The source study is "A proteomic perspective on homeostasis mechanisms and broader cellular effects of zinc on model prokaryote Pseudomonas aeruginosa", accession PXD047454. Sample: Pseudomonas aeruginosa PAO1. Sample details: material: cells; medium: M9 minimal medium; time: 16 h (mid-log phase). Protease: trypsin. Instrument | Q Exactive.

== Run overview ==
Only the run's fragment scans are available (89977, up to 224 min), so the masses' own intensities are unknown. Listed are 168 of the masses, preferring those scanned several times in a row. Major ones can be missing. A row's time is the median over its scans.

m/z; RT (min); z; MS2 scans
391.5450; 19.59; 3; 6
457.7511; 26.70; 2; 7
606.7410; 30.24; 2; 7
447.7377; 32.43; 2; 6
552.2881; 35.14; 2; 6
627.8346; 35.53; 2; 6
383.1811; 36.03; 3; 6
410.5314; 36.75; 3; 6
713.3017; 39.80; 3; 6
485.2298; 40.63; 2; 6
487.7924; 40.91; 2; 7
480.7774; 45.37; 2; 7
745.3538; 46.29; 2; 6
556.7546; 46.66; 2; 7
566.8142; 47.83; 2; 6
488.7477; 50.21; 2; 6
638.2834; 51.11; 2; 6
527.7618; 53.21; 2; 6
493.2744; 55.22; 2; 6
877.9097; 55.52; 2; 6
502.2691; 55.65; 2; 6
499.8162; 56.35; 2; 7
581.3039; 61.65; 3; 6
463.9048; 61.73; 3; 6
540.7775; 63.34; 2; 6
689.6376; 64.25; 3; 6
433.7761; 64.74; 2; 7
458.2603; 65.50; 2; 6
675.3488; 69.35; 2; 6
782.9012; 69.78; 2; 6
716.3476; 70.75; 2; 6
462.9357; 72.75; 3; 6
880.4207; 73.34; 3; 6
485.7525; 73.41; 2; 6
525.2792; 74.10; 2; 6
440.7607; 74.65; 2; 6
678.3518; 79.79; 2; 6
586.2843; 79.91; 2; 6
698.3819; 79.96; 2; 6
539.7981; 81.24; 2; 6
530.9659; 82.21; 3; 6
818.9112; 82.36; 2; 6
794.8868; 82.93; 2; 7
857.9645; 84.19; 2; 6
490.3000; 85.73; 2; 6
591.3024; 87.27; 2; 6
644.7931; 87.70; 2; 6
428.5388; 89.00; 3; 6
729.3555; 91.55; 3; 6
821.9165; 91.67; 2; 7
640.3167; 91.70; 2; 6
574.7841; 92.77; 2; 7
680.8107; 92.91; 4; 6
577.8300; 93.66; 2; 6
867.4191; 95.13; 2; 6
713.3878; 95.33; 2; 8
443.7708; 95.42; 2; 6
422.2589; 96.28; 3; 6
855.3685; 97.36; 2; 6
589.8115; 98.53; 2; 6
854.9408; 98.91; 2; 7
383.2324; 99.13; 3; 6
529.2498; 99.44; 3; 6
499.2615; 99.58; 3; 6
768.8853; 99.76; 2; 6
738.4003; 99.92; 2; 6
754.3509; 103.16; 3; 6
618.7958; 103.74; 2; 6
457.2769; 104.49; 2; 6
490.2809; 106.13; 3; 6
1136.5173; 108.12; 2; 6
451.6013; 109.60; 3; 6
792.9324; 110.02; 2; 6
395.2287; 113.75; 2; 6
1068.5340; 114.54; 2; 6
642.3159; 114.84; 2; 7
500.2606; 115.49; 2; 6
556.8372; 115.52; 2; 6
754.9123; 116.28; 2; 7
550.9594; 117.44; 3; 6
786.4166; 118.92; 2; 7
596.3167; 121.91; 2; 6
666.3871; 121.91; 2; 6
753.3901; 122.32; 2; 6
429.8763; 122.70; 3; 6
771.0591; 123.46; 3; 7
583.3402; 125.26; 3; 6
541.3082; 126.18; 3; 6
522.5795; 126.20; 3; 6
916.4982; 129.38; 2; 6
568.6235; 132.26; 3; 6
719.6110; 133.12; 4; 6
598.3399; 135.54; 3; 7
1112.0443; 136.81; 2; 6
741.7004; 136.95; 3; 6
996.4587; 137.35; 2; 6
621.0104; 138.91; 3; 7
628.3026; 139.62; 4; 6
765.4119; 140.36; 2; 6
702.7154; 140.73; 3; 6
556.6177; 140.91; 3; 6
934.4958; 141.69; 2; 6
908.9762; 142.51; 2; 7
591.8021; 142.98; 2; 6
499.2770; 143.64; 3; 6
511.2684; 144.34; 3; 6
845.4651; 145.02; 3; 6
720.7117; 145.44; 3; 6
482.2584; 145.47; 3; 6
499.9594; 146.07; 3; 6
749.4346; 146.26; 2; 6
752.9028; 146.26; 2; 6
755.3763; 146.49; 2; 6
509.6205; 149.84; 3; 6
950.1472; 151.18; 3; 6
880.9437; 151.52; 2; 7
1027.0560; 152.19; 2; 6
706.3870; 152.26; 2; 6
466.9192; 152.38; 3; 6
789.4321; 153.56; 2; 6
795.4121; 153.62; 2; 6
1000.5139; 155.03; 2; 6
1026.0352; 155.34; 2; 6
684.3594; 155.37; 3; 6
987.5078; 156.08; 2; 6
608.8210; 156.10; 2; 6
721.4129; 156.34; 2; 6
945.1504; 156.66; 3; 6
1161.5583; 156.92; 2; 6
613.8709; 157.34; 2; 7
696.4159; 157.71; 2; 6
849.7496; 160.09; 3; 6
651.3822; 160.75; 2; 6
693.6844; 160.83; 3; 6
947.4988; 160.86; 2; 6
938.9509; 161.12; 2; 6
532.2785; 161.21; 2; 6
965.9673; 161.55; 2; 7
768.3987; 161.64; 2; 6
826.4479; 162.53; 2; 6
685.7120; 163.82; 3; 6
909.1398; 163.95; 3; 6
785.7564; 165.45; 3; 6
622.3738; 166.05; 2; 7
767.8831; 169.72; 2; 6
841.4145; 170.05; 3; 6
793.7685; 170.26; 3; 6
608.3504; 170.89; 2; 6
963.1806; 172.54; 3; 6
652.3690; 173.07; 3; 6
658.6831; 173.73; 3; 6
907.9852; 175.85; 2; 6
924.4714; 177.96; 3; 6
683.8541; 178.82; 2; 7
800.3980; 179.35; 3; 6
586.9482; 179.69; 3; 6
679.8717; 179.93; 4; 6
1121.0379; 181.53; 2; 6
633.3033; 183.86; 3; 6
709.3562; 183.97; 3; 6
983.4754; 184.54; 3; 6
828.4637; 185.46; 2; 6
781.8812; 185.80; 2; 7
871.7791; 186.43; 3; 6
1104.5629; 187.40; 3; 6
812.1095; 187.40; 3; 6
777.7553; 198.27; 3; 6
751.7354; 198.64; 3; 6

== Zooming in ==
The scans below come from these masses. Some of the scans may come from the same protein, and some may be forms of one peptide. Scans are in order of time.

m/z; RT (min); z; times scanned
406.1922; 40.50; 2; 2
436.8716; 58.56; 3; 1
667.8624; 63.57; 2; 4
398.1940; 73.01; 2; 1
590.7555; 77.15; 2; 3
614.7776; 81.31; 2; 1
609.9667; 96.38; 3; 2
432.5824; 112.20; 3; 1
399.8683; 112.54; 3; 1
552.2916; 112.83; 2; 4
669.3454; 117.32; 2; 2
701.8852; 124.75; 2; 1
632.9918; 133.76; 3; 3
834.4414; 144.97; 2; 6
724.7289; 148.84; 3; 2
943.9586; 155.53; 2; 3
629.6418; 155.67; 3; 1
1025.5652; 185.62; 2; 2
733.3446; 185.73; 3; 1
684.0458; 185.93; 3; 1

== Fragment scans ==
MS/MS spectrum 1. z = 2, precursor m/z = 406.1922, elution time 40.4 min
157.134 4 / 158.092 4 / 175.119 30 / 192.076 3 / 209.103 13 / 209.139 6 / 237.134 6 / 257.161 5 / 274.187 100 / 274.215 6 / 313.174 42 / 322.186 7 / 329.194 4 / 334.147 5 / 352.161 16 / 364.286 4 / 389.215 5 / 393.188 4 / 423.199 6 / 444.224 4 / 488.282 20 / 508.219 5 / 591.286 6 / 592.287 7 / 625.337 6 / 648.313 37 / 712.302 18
Interpretation: VGFDM(+15.99)AR
Posterior probability: 99%
Protein: 3-isopropylmalate dehydrogenase (leuB, Q51375)
Matched peaks: [(175.12, "y(1)"), (393.19, "y(3)"), (508.22, "y(4)"), (712.30, "y(6)"), (158.09, "y(1)-17"), (329.19, "y(3)-64"), (444.22, "y(4)-64"), (591.29, "y(5)-64"), (648.31, "y(6)-64")]

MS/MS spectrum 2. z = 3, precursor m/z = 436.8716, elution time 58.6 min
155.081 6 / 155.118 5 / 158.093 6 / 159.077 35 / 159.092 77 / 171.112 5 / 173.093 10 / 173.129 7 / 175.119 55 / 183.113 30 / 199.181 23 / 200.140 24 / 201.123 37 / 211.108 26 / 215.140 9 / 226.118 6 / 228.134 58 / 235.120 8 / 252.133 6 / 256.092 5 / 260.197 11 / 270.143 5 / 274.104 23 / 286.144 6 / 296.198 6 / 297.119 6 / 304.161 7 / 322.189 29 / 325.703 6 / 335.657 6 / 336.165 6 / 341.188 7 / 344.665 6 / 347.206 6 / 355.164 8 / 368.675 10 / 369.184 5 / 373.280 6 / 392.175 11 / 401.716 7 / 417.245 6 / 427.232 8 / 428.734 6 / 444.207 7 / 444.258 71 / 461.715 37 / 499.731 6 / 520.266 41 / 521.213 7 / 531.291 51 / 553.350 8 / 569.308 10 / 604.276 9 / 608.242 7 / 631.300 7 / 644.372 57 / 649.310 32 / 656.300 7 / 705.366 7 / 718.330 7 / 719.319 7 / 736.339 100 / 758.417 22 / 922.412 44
Interpretation: TGDIWSEGC(+57.02)RK
Posterior probability: 99%
Protein: 3-isopropylmalate dehydrogenase (leuB, Q51375)
Matched peaks: [(520.27, "y(4)"), (649.31, "y(5)"), (736.34, "y(6)"), (368.68, "y(6)^2"), (922.41, "y(7)"), (461.72, "y(7)^2"), (604.28, "y(10)^2"), (159.08, "b(2)"), (274.10, "b(3)"), (631.30, "y(5)-18"), (718.33, "y(6)-18"), (719.32, "y(6)-17"), (256.09, "b(3)-18"), (159.09, "imm. W")]
Likely co-fragmented peptide: LNLSPTAR [z=2] - y(1) 175.12, b(2) 228.13, y(3) 347.21, y(4) 444.26, y(5) 531.29, y(6) 644.37, y(7) 758.42

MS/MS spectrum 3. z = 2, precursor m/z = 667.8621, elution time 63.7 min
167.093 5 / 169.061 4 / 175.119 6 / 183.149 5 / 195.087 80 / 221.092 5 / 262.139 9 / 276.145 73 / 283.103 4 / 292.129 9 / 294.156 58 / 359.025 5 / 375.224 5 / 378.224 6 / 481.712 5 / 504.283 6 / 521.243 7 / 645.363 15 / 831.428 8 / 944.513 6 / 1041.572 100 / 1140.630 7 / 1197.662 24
Interpretation: HGVPLADQTLQR
Posterior probability: 99%
Protein: 3-isopropylmalate dehydrogenase (leuB, Q51375)
Matched peaks: [(175.12, "y(1)"), (645.36, "y(5)"), (831.43, "y(7)"), (944.51, "y(8)"), (1041.57, "y(9)"), (1140.63, "y(10)"), (1197.66, "y(11)"), (195.09, "b(2)"), (294.16, "b(3)"), (276.15, "b(3)-18"), (167.09, "a(2)")]

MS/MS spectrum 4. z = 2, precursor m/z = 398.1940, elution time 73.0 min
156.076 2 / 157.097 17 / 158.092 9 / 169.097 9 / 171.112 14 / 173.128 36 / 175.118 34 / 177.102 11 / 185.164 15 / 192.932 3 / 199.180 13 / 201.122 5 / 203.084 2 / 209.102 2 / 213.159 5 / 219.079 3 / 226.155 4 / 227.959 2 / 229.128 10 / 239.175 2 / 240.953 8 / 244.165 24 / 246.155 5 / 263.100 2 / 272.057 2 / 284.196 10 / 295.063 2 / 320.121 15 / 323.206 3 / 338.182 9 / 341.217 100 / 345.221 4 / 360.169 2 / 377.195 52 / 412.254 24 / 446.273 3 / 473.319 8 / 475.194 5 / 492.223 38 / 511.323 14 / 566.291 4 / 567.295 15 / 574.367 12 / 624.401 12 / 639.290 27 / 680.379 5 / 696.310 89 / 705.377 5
Compared with scan 1, this peptide measures about 16.00 Da lighter. Recurring here: scan 1's y(1). Shifted by that mass: scan 1's y(3) to 377.20, y(4) to 492.22, y(6) to 696.31.
Interpretation: VGFDMAR
Posterior probability: 99%
Protein: 3-isopropylmalate dehydrogenase (leuB, Q51375)
Matched peaks: [(175.12, "y(1)"), (246.16, "y(2)"), (377.20, "y(3)"), (492.22, "y(4)"), (639.29, "y(5)"), (696.31, "y(6)"), (157.10, "b(2)"), (158.09, "y(1)-17"), (229.13, "y(2)-17"), (360.17, "y(3)-17"), (475.19, "y(4)-17"), (203.08, "int MA"), (263.10, "int FD"), (320.12, "int GFD")]
Likely co-fragmented peptide: GLIVAPPK [z=2] - b(2) 171.11, y(2) 244.17, b(3) 284.20, y(3) 341.22, y(4) 412.25, y(5) 511.32

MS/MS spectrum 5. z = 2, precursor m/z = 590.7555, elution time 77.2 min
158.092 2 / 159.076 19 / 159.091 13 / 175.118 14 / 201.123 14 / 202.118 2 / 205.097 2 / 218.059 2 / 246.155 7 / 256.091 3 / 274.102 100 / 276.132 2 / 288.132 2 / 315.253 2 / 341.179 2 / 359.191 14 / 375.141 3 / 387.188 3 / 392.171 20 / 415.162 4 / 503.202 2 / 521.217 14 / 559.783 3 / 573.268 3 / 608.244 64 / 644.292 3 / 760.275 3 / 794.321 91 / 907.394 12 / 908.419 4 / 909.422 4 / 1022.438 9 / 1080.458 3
Against scan 2, this peptide measures about 128.10 Da lighter. The peaks in common include that scan's b(2) and b(3). Moved by the same mass: scan 2's y(4) to 392.17 (y(3) here), y(5) to 521.22 (y(4) here), y(6) to 608.24 (y(5) here), y(7) to 794.32 (y(6) here).
Interpretation: TGDIWSEGC(+57.02)R
Posterior probability: 99%
Protein: 3-isopropylmalate dehydrogenase (leuB, Q51375)
Matched peaks: [(175.12, "y(1)"), (392.17, "y(3)"), (521.22, "y(4)"), (608.24, "y(5)"), (794.32, "y(6)"), (907.39, "y(7)"), (1022.44, "y(8)"), (159.08, "b(2)"), (274.10, "b(3)"), (387.19, "b(4)"), (573.27, "b(5)"), (158.09, "y(1)-17"), (375.14, "y(3)-17"), (503.20, "y(4)-18"), (256.09, "b(3)-18"), (359.19, "a(4)"), (218.06, "int GC(+57.02)"), (159.09, "imm. W")]

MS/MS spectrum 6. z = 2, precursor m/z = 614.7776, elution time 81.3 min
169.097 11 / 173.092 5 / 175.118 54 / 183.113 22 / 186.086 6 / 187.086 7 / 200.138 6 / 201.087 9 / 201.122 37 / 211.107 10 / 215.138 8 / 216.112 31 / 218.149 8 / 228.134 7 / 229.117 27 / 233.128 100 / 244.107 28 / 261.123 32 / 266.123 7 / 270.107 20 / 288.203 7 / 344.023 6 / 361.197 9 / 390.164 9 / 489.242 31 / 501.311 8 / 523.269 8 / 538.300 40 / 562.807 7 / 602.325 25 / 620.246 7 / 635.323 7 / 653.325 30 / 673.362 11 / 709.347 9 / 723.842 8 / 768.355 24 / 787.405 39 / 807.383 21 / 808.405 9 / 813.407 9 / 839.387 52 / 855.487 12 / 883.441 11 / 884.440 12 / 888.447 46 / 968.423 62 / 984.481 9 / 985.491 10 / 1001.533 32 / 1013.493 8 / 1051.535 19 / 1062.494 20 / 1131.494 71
Interpretation: PYEADDYLSR
Posterior probability: 99%
Protein: AMP nucleosidase (PA3615, Q9HY11)
Matched peaks: [(175.12, "y(1)"), (538.30, "y(4)"), (653.33, "y(5)"), (768.36, "y(6)"), (839.39, "y(7)"), (968.42, "y(8)"), (1131.49, "y(9)"), (261.12, "b(2)"), (390.16, "b(3)"), (233.13, "a(2)"), (173.09, "int EA-28"), (183.11, "int LS-18"), (201.09, "int EA"), (201.12, "int LS")]

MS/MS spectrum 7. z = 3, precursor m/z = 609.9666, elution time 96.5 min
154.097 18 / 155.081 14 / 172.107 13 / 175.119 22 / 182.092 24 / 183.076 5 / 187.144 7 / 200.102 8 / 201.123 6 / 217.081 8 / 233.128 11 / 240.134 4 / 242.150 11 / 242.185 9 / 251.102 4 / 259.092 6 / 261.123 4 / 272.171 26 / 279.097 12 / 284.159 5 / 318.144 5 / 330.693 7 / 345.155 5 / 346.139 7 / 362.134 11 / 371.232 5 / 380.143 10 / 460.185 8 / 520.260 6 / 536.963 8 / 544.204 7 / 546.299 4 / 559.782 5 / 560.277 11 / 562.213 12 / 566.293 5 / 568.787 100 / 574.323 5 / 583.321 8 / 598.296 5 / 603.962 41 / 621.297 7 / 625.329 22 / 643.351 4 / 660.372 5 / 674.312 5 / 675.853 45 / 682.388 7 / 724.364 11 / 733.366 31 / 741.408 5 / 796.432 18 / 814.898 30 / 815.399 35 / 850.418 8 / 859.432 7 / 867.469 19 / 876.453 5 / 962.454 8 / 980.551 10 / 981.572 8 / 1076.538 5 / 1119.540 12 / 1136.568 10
Interpretation: QAYDTLPYSESEIRR
Posterior probability: 99%
Protein: 3-isopropylmalate dehydrogenase (leuB, Q51375)
Matched peaks: [(175.12, "y(1)"), (660.37, "y(5)"), (330.69, "y(5)^2"), (876.45, "y(7)"), (520.26, "y(8)^2"), (1136.57, "y(9)"), (568.79, "y(9)^2"), (625.33, "y(10)^2"), (675.85, "y(11)^2"), (733.37, "y(12)^2"), (814.90, "y(13)^2"), (850.42, "y(14)^2"), (200.10, "b(2)"), (643.35, "y(5)-17"), (859.43, "y(7)-17"), (1119.54, "y(9)-17"), (559.78, "y(9)-18^2"), (560.28, "y(9)-17^2"), (724.36, "y(12)-18^2"), (182.09, "b(2)-18"), (183.08, "b(2)-17"), (345.16, "b(3)-18"), (346.14, "b(3)-17"), (460.19, "b(4)-18"), (562.21, "b(5)-17"), (674.31, "b(6)-18"), (172.11, "a(2)"), (603.96, "prec-18^3"), (217.08, "int DT"), (233.13, "int PY-28"), (251.10, "int YS"), (261.12, "int PY"), (279.10, "int YD"), (362.13, "int YDT-18"), (380.14, "int YDT"), (815.40, "y(13)^2+i")]

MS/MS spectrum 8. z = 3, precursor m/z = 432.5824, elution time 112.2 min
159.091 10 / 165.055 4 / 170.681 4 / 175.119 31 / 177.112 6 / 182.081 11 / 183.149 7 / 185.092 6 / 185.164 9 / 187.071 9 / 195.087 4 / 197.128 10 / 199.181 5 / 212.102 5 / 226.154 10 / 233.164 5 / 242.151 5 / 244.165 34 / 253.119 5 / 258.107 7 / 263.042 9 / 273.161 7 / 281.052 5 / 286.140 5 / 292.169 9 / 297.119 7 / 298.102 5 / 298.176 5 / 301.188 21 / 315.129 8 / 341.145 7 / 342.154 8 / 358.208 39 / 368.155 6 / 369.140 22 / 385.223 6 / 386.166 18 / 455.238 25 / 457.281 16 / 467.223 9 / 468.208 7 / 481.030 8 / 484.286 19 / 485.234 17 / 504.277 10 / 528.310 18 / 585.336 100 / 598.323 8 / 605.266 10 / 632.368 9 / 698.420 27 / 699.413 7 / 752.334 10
Interpretation: QADAVLLGAVGGPK
Posterior probability: 99%
Protein: 3-isopropylmalate dehydrogenase (leuB, Q51375)
Matched peaks: [(244.17, "y(2)"), (301.19, "y(3)"), (358.21, "y(4)"), (457.28, "y(5)"), (528.31, "y(6)"), (585.34, "y(7)"), (698.42, "y(8)"), (315.13, "b(3)"), (386.17, "b(4)"), (485.23, "b(5)"), (598.32, "b(6)"), (226.15, "y(2)-18"), (297.12, "b(3)-18"), (298.10, "b(3)-17"), (368.16, "b(4)-18"), (369.14, "b(4)-17"), (467.22, "b(5)-18"), (468.21, "b(5)-17"), (187.07, "int AD"), (212.10, "int GGP"), (242.15, "int LGA"), (258.11, "int ADA"), (286.14, "int DAV")]

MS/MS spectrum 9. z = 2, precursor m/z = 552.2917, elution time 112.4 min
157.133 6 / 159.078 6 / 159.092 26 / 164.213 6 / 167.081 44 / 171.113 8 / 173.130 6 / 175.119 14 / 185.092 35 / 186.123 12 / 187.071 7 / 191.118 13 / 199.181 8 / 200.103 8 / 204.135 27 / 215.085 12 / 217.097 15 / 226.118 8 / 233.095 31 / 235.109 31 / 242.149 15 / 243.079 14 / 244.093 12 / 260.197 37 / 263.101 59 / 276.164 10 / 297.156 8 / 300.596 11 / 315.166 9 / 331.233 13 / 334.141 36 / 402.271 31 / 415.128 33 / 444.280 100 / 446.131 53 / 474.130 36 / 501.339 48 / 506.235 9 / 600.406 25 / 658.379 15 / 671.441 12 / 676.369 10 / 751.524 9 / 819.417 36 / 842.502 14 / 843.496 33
Interpretation: EMGDAVVAALK
Posterior probability: 99%
Protein: 3-isopropylmalate dehydrogenase (leuB, Q51375)
Matched peaks: [(260.20, "y(2)"), (331.23, "y(3)"), (402.27, "y(4)"), (501.34, "y(5)"), (600.41, "y(6)"), (671.44, "y(7)"), (843.50, "y(9)"), (243.08, "b(2)-18"), (415.13, "b(4)-18"), (233.10, "a(2)"), (242.15, "int VAA"), (244.09, "int GDA")]

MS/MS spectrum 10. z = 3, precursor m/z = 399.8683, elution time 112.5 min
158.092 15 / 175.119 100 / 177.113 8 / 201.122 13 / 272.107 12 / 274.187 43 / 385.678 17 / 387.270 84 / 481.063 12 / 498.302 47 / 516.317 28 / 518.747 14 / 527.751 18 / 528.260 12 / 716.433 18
Interpretation: LSTPM(+15.99)ASGYVR
Posterior probability: 25%
Protein: Transposase (CCBH4851_00195, A0A0N7HJS4), if the peptide is right
Matched peaks: [(175.12, "y(1)"), (274.19, "y(2)"), (201.12, "b(2)"), (158.09, "y(1)-17")]

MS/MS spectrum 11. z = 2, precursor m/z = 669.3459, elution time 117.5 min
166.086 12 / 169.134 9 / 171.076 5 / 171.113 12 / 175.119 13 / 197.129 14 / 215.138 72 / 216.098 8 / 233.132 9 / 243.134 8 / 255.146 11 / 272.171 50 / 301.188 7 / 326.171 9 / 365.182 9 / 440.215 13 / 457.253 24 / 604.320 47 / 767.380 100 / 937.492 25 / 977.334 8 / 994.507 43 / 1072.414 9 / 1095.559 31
Interpretation: ELTGGIYFGQPR
Posterior probability: 99%
Protein: 3-isopropylmalate dehydrogenase (leuB, Q51375)
Matched peaks: [(175.12, "y(1)"), (272.17, "y(2)"), (457.25, "y(4)"), (604.32, "y(5)"), (767.38, "y(6)"), (937.49, "y(8)"), (994.51, "y(9)"), (1095.56, "y(10)"), (243.13, "b(2)"), (255.15, "y(2)-17"), (326.17, "b(3)-18"), (440.22, "b(5)-18"), (215.14, "a(2)"), (171.11, "int GI"), (216.10, "int TGG")]

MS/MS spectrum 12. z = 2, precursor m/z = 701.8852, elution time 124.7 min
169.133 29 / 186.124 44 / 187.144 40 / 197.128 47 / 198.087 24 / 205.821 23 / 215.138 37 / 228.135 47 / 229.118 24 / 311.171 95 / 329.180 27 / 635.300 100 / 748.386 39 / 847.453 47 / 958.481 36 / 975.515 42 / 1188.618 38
Interpretation: ITNVQVIMEVEK
Posterior probability: 99%
Protein: Ribosome hibernation promoting factor (PA4463, Q9HVV5)
Matched peaks: [(635.30, "y(5)"), (748.39, "y(6)"), (847.45, "y(7)"), (975.52, "y(8)"), (1188.62, "y(10)"), (215.14, "b(2)"), (329.18, "b(3)"), (958.48, "y(8)-17"), (197.13, "b(2)-18"), (311.17, "b(3)-18"), (187.14, "a(2)"), (228.14, "int VQ"), (229.12, "int EV")]

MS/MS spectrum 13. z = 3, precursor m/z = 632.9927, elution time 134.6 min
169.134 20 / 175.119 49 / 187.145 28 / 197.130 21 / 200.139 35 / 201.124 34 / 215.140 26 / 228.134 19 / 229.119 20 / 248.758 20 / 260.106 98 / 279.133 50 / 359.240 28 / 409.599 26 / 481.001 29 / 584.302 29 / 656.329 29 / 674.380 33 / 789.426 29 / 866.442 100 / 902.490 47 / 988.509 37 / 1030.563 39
Interpretation: MQVNISGHQLDVTDALR
Posterior probability: 99%
Protein: Ribosome hibernation promoting factor (PA4463, Q9HVV5)
Matched peaks: [(175.12, "y(1)"), (359.24, "y(3)"), (674.38, "y(6)"), (789.43, "y(7)"), (902.49, "y(8)"), (1030.56, "y(9)"), (584.30, "y(10)^2"), (656.33, "y(12)^2"), (260.11, "b(2)"), (200.14, "int QV-28"), (201.12, "int IS"), (228.13, "int QV"), (229.12, "int LD")]

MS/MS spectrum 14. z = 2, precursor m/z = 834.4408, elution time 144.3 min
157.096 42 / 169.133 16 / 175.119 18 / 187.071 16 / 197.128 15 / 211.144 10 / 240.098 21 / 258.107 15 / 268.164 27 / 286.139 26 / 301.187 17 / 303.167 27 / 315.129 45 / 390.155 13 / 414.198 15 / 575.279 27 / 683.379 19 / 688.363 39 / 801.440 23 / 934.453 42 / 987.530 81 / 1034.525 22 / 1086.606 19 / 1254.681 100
Interpretation: VGEQPAVWLLDQQGK
Posterior probability: 99%
Protein: Probable Resistance-Nodulation-Cell Division (RND) efflux membrane fusion protein (PA0156, Q9I6X6)
Matched peaks: [(575.28, "y(5)"), (688.36, "y(6)"), (801.44, "y(7)"), (987.53, "y(8)"), (1086.61, "y(9)"), (1254.68, "y(11)"), (157.10, "b(2)"), (286.14, "b(3)"), (414.20, "b(4)"), (187.07, "int GE"), (240.10, "int EQ-18"), (258.11, "int EQ"), (268.16, "int PAV"), (315.13, "int GEQ")]

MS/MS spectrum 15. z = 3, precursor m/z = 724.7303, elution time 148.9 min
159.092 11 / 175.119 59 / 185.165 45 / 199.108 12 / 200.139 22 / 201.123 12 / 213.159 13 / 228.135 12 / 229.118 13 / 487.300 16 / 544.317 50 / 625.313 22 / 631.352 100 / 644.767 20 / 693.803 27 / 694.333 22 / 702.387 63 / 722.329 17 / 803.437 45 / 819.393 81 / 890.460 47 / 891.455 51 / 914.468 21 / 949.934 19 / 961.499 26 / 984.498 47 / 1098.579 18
Interpretation: not identified

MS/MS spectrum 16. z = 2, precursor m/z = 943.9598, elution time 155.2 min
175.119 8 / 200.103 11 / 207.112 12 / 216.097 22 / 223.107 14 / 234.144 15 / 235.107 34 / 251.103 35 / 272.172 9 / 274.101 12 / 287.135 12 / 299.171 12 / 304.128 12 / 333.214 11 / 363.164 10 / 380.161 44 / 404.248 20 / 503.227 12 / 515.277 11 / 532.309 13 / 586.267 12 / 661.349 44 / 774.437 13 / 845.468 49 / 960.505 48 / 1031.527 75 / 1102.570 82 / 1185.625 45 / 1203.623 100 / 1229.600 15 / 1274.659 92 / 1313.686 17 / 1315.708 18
Interpretation: YSFSQATAADAIEQAVSK
Posterior probability: 99%
Protein: 3-isopropylmalate dehydrogenase (leuB, Q51375)
Matched peaks: [(234.14, "y(2)"), (333.21, "y(3)"), (404.25, "y(4)"), (532.31, "y(5)"), (661.35, "y(6)"), (774.44, "y(7)"), (845.47, "y(8)"), (960.51, "y(9)"), (1031.53, "y(10)"), (1102.57, "y(11)"), (1203.62, "y(12)"), (1274.66, "y(13)"), (251.10, "b(2)"), (515.28, "y(5)-17"), (1185.63, "y(12)-18"), (380.16, "b(3)-18"), (223.11, "a(2)"), (200.10, "int QA"), (207.11, "int SF-28"), (216.10, "int SQ"), (235.11, "int SF"), (287.14, "int SQA"), (299.17, "int QAV"), (363.16, "int FSQ")]

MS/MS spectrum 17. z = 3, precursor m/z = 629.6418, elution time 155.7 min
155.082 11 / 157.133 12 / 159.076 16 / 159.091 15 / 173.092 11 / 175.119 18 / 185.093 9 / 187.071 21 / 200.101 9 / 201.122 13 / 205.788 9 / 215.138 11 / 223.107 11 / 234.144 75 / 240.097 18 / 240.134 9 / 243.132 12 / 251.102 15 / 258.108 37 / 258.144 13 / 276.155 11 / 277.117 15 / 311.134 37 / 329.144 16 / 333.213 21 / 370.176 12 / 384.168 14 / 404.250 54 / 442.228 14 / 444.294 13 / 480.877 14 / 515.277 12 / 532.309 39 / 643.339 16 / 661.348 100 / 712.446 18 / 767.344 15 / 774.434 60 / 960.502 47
Same neutral mass as scan 16, at another charge and at about the same time. The peaks in common include that scan's b(2), y(2), y(3), y(4), y(5), y(6), y(7) and y(9).
Interpretation: YSFSQATAADAIEQAVSK
Posterior probability: 90%
Protein: 3-isopropylmalate dehydrogenase (leuB, Q51375)
Matched peaks: [(234.14, "y(2)"), (333.21, "y(3)"), (404.25, "y(4)"), (532.31, "y(5)"), (661.35, "y(6)"), (774.43, "y(7)"), (960.50, "y(9)"), (251.10, "b(2)"), (515.28, "y(5)-17"), (258.14, "y(5)-17^2"), (643.34, "y(6)-18"), (223.11, "a(2)"), (370.18, "a(3)"), (155.08, "int AT-18"), (159.08, "int AD-28"), (173.09, "int AT"), (187.07, "int AD"), (200.10, "int QA"), (215.14, "int IE-28"), (240.10, "int EQ-18"), (243.13, "int IE"), (258.11, "int EQ"), (311.13, "int EQA-18"), (329.14, "int EQA"), (442.23, "int AIEQ")]

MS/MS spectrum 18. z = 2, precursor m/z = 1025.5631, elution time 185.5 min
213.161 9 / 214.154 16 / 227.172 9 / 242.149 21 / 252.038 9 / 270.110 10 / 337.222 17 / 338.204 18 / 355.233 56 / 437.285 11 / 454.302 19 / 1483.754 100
Interpretation: QILVLPGDGIGPEIMAEAVK
Posterior probability: 60%
Protein: 3-isopropylmalate dehydrogenase (leuB, Q51375), if the peptide is right
Matched peaks: [(1483.75, "y(15)"), (242.15, "b(2)"), (355.23, "b(3)"), (454.30, "b(4)"), (337.22, "b(3)-18"), (338.20, "b(3)-17"), (214.15, "a(2)"), (213.16, "int LV"), (270.11, "int PGD")]

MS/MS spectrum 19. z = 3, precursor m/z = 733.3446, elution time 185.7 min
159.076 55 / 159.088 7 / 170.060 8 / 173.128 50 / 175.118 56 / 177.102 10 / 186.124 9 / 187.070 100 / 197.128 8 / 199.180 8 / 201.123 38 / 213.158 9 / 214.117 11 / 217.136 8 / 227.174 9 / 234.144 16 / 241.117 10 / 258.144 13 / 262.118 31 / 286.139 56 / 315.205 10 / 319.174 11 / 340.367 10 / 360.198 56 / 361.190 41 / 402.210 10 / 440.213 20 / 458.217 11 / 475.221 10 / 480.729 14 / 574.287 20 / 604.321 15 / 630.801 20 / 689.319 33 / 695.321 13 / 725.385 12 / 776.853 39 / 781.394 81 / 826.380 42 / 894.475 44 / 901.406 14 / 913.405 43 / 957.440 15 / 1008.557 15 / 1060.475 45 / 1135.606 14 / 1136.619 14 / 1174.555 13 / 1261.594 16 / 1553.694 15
Interpretation: DAVFNVYESLFSHDVDGQR
Posterior probability: 99%
Protein: Probable Resistance-Nodulation-Cell Division (RND) efflux membrane fusion protein (PA0156, Q9I6X6)
Matched peaks: [(175.12, "y(1)"), (360.20, "y(3)"), (475.22, "y(4)"), (574.29, "y(5)"), (689.32, "y(6)"), (826.38, "y(7)"), (913.41, "y(8)"), (1060.48, "y(9)"), (630.80, "y(11)^2"), (695.32, "y(12)^2"), (776.85, "y(13)^2"), (187.07, "b(2)"), (286.14, "b(3)"), (159.08, "a(2)"), (258.14, "a(3)"), (173.13, "int SL-28"), (186.12, "int NV-28"), (201.12, "int SL"), (214.12, "int NV"), (262.12, "int FN")]

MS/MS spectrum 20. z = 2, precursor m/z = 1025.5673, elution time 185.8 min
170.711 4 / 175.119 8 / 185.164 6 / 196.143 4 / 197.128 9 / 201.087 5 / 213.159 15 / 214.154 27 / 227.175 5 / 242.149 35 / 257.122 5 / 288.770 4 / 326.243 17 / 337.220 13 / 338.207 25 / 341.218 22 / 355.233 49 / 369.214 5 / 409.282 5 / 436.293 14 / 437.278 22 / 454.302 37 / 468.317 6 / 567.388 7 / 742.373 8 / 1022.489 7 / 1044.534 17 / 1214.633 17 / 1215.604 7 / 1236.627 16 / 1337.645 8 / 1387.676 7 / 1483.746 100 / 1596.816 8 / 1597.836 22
Interpretation: QILVLPGDGIGPEIMAEAVK
Posterior probability: 90%
Protein: 3-isopropylmalate dehydrogenase (leuB, Q51375)
Matched peaks: [(1044.53, "y(10)"), (1214.63, "y(12)"), (1483.75, "y(15)"), (742.37, "y(15)^2"), (1596.82, "y(16)"), (242.15, "b(2)"), (355.23, "b(3)"), (454.30, "b(4)"), (567.39, "b(5)"), (337.22, "b(3)-18"), (338.21, "b(3)-17"), (436.29, "b(4)-18"), (437.28, "b(4)-17"), (214.15, "a(2)"), (185.16, "int LV-28"), (201.09, "int AE"), (213.16, "int LV"), (227.18, "int IL"), (326.24, "int ILV")]

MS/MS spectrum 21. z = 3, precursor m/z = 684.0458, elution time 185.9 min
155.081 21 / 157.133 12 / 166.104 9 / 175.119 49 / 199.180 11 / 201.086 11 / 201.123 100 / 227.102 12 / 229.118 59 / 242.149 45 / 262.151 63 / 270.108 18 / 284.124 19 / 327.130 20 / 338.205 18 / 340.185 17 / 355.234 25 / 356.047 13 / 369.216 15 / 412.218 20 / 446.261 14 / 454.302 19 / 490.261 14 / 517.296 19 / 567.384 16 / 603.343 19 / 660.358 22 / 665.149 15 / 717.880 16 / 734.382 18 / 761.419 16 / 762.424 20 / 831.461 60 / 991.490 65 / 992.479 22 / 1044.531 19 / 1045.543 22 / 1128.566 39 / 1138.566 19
The same neutral mass as scan 20, in a different charge state and at about the same time. Recurring here: that scan's b(2), b(3), b(4), b(5) and y(10).
Interpretation: QILVLPGDGIGPEIMAEAVK
Posterior probability: 90%
Protein: 3-isopropylmalate dehydrogenase (leuB, Q51375)
Matched peaks: [(446.26, "y(4)"), (517.30, "y(5)"), (761.42, "y(7)"), (1044.53, "y(10)"), (242.15, "b(2)"), (355.23, "b(3)"), (454.30, "b(4)"), (567.38, "b(5)"), (338.21, "b(3)-17"), (1045.54, "y(10)+i")]

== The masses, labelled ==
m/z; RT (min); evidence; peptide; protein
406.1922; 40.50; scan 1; VGFDM(+15.99)AR; leuB
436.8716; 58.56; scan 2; TGDIWSEGC(+57.02)RK; leuB
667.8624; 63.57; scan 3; HGVPLADQTLQR; leuB
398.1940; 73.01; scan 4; VGFDMAR; leuB
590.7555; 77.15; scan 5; TGDIWSEGC(+57.02)R; leuB
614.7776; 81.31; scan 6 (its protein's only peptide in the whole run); PYEADDYLSR; AMP nucleosidase (Q9HY11) (rests on one peptide)
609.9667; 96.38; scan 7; QAYDTLPYSESEIRR; leuB
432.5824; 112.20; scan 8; QADAVLLGAVGGPK; leuB
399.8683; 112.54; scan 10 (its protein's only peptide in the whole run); LSTPM(+15.99)ASGYVR (only a guess); Transposase (A0A0N7HJS4), if the peptide is right (rests on one peptide)
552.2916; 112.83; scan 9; EMGDAVVAALK; leuB
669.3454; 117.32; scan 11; ELTGGIYFGQPR; leuB
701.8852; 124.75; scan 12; ITNVQVIMEVEK; Ribosome hibernation promoting factor (Q9HVV5)
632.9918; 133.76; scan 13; MQVNISGHQLDVTDALR; Ribosome hibernation promoting factor (Q9HVV5)
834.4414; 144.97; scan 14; VGEQPAVWLLDQQGK; Probable Resistance-Nodulation-Cell Division (RND) efflux membrane fusion protein (Q9I6X6)
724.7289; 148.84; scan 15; unknown; -
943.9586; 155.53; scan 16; YSFSQATAADAIEQAVSK; leuB
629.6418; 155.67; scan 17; YSFSQATAADAIEQAVSK; leuB
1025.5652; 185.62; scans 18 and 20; QILVLPGDGIGPEIMAEAVK; leuB
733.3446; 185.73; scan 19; DAVFNVYESLFSHDVDGQR; Probable Resistance-Nodulation-Cell Division (RND) efflux membrane fusion protein (Q9I6X6)
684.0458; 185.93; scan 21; QILVLPGDGIGPEIMAEAVK; leuB

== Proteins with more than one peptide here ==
- Scans 1, 2, 3, 4, 5, 7, 8, 9, 11, 16, 17, 20 and 21: 10 peptides of 3-isopropylmalate dehydrogenase (leuB, Q51375). These scans cover residues 4-23, 51-62, 65-78, 135-146, 157-171, 175-181, 308-325, 333-343 and 348-358 of its 360 residues. Scan 18 may belong here too.
- Scans 12 and 13: 2 peptides of Ribosome hibernation promoting factor (PA4463, Q9HVV5). These scans cover residues 1-17 and 34-45 of its 102 residues.
- Scans 14 and 19: 2 peptides of Probable Resistance-Nodulation-Cell Division (RND) efflux membrane fusion protein (PA0156, Q9I6X6). These scans cover residues 214-232 and 304-318 of its 383 residues.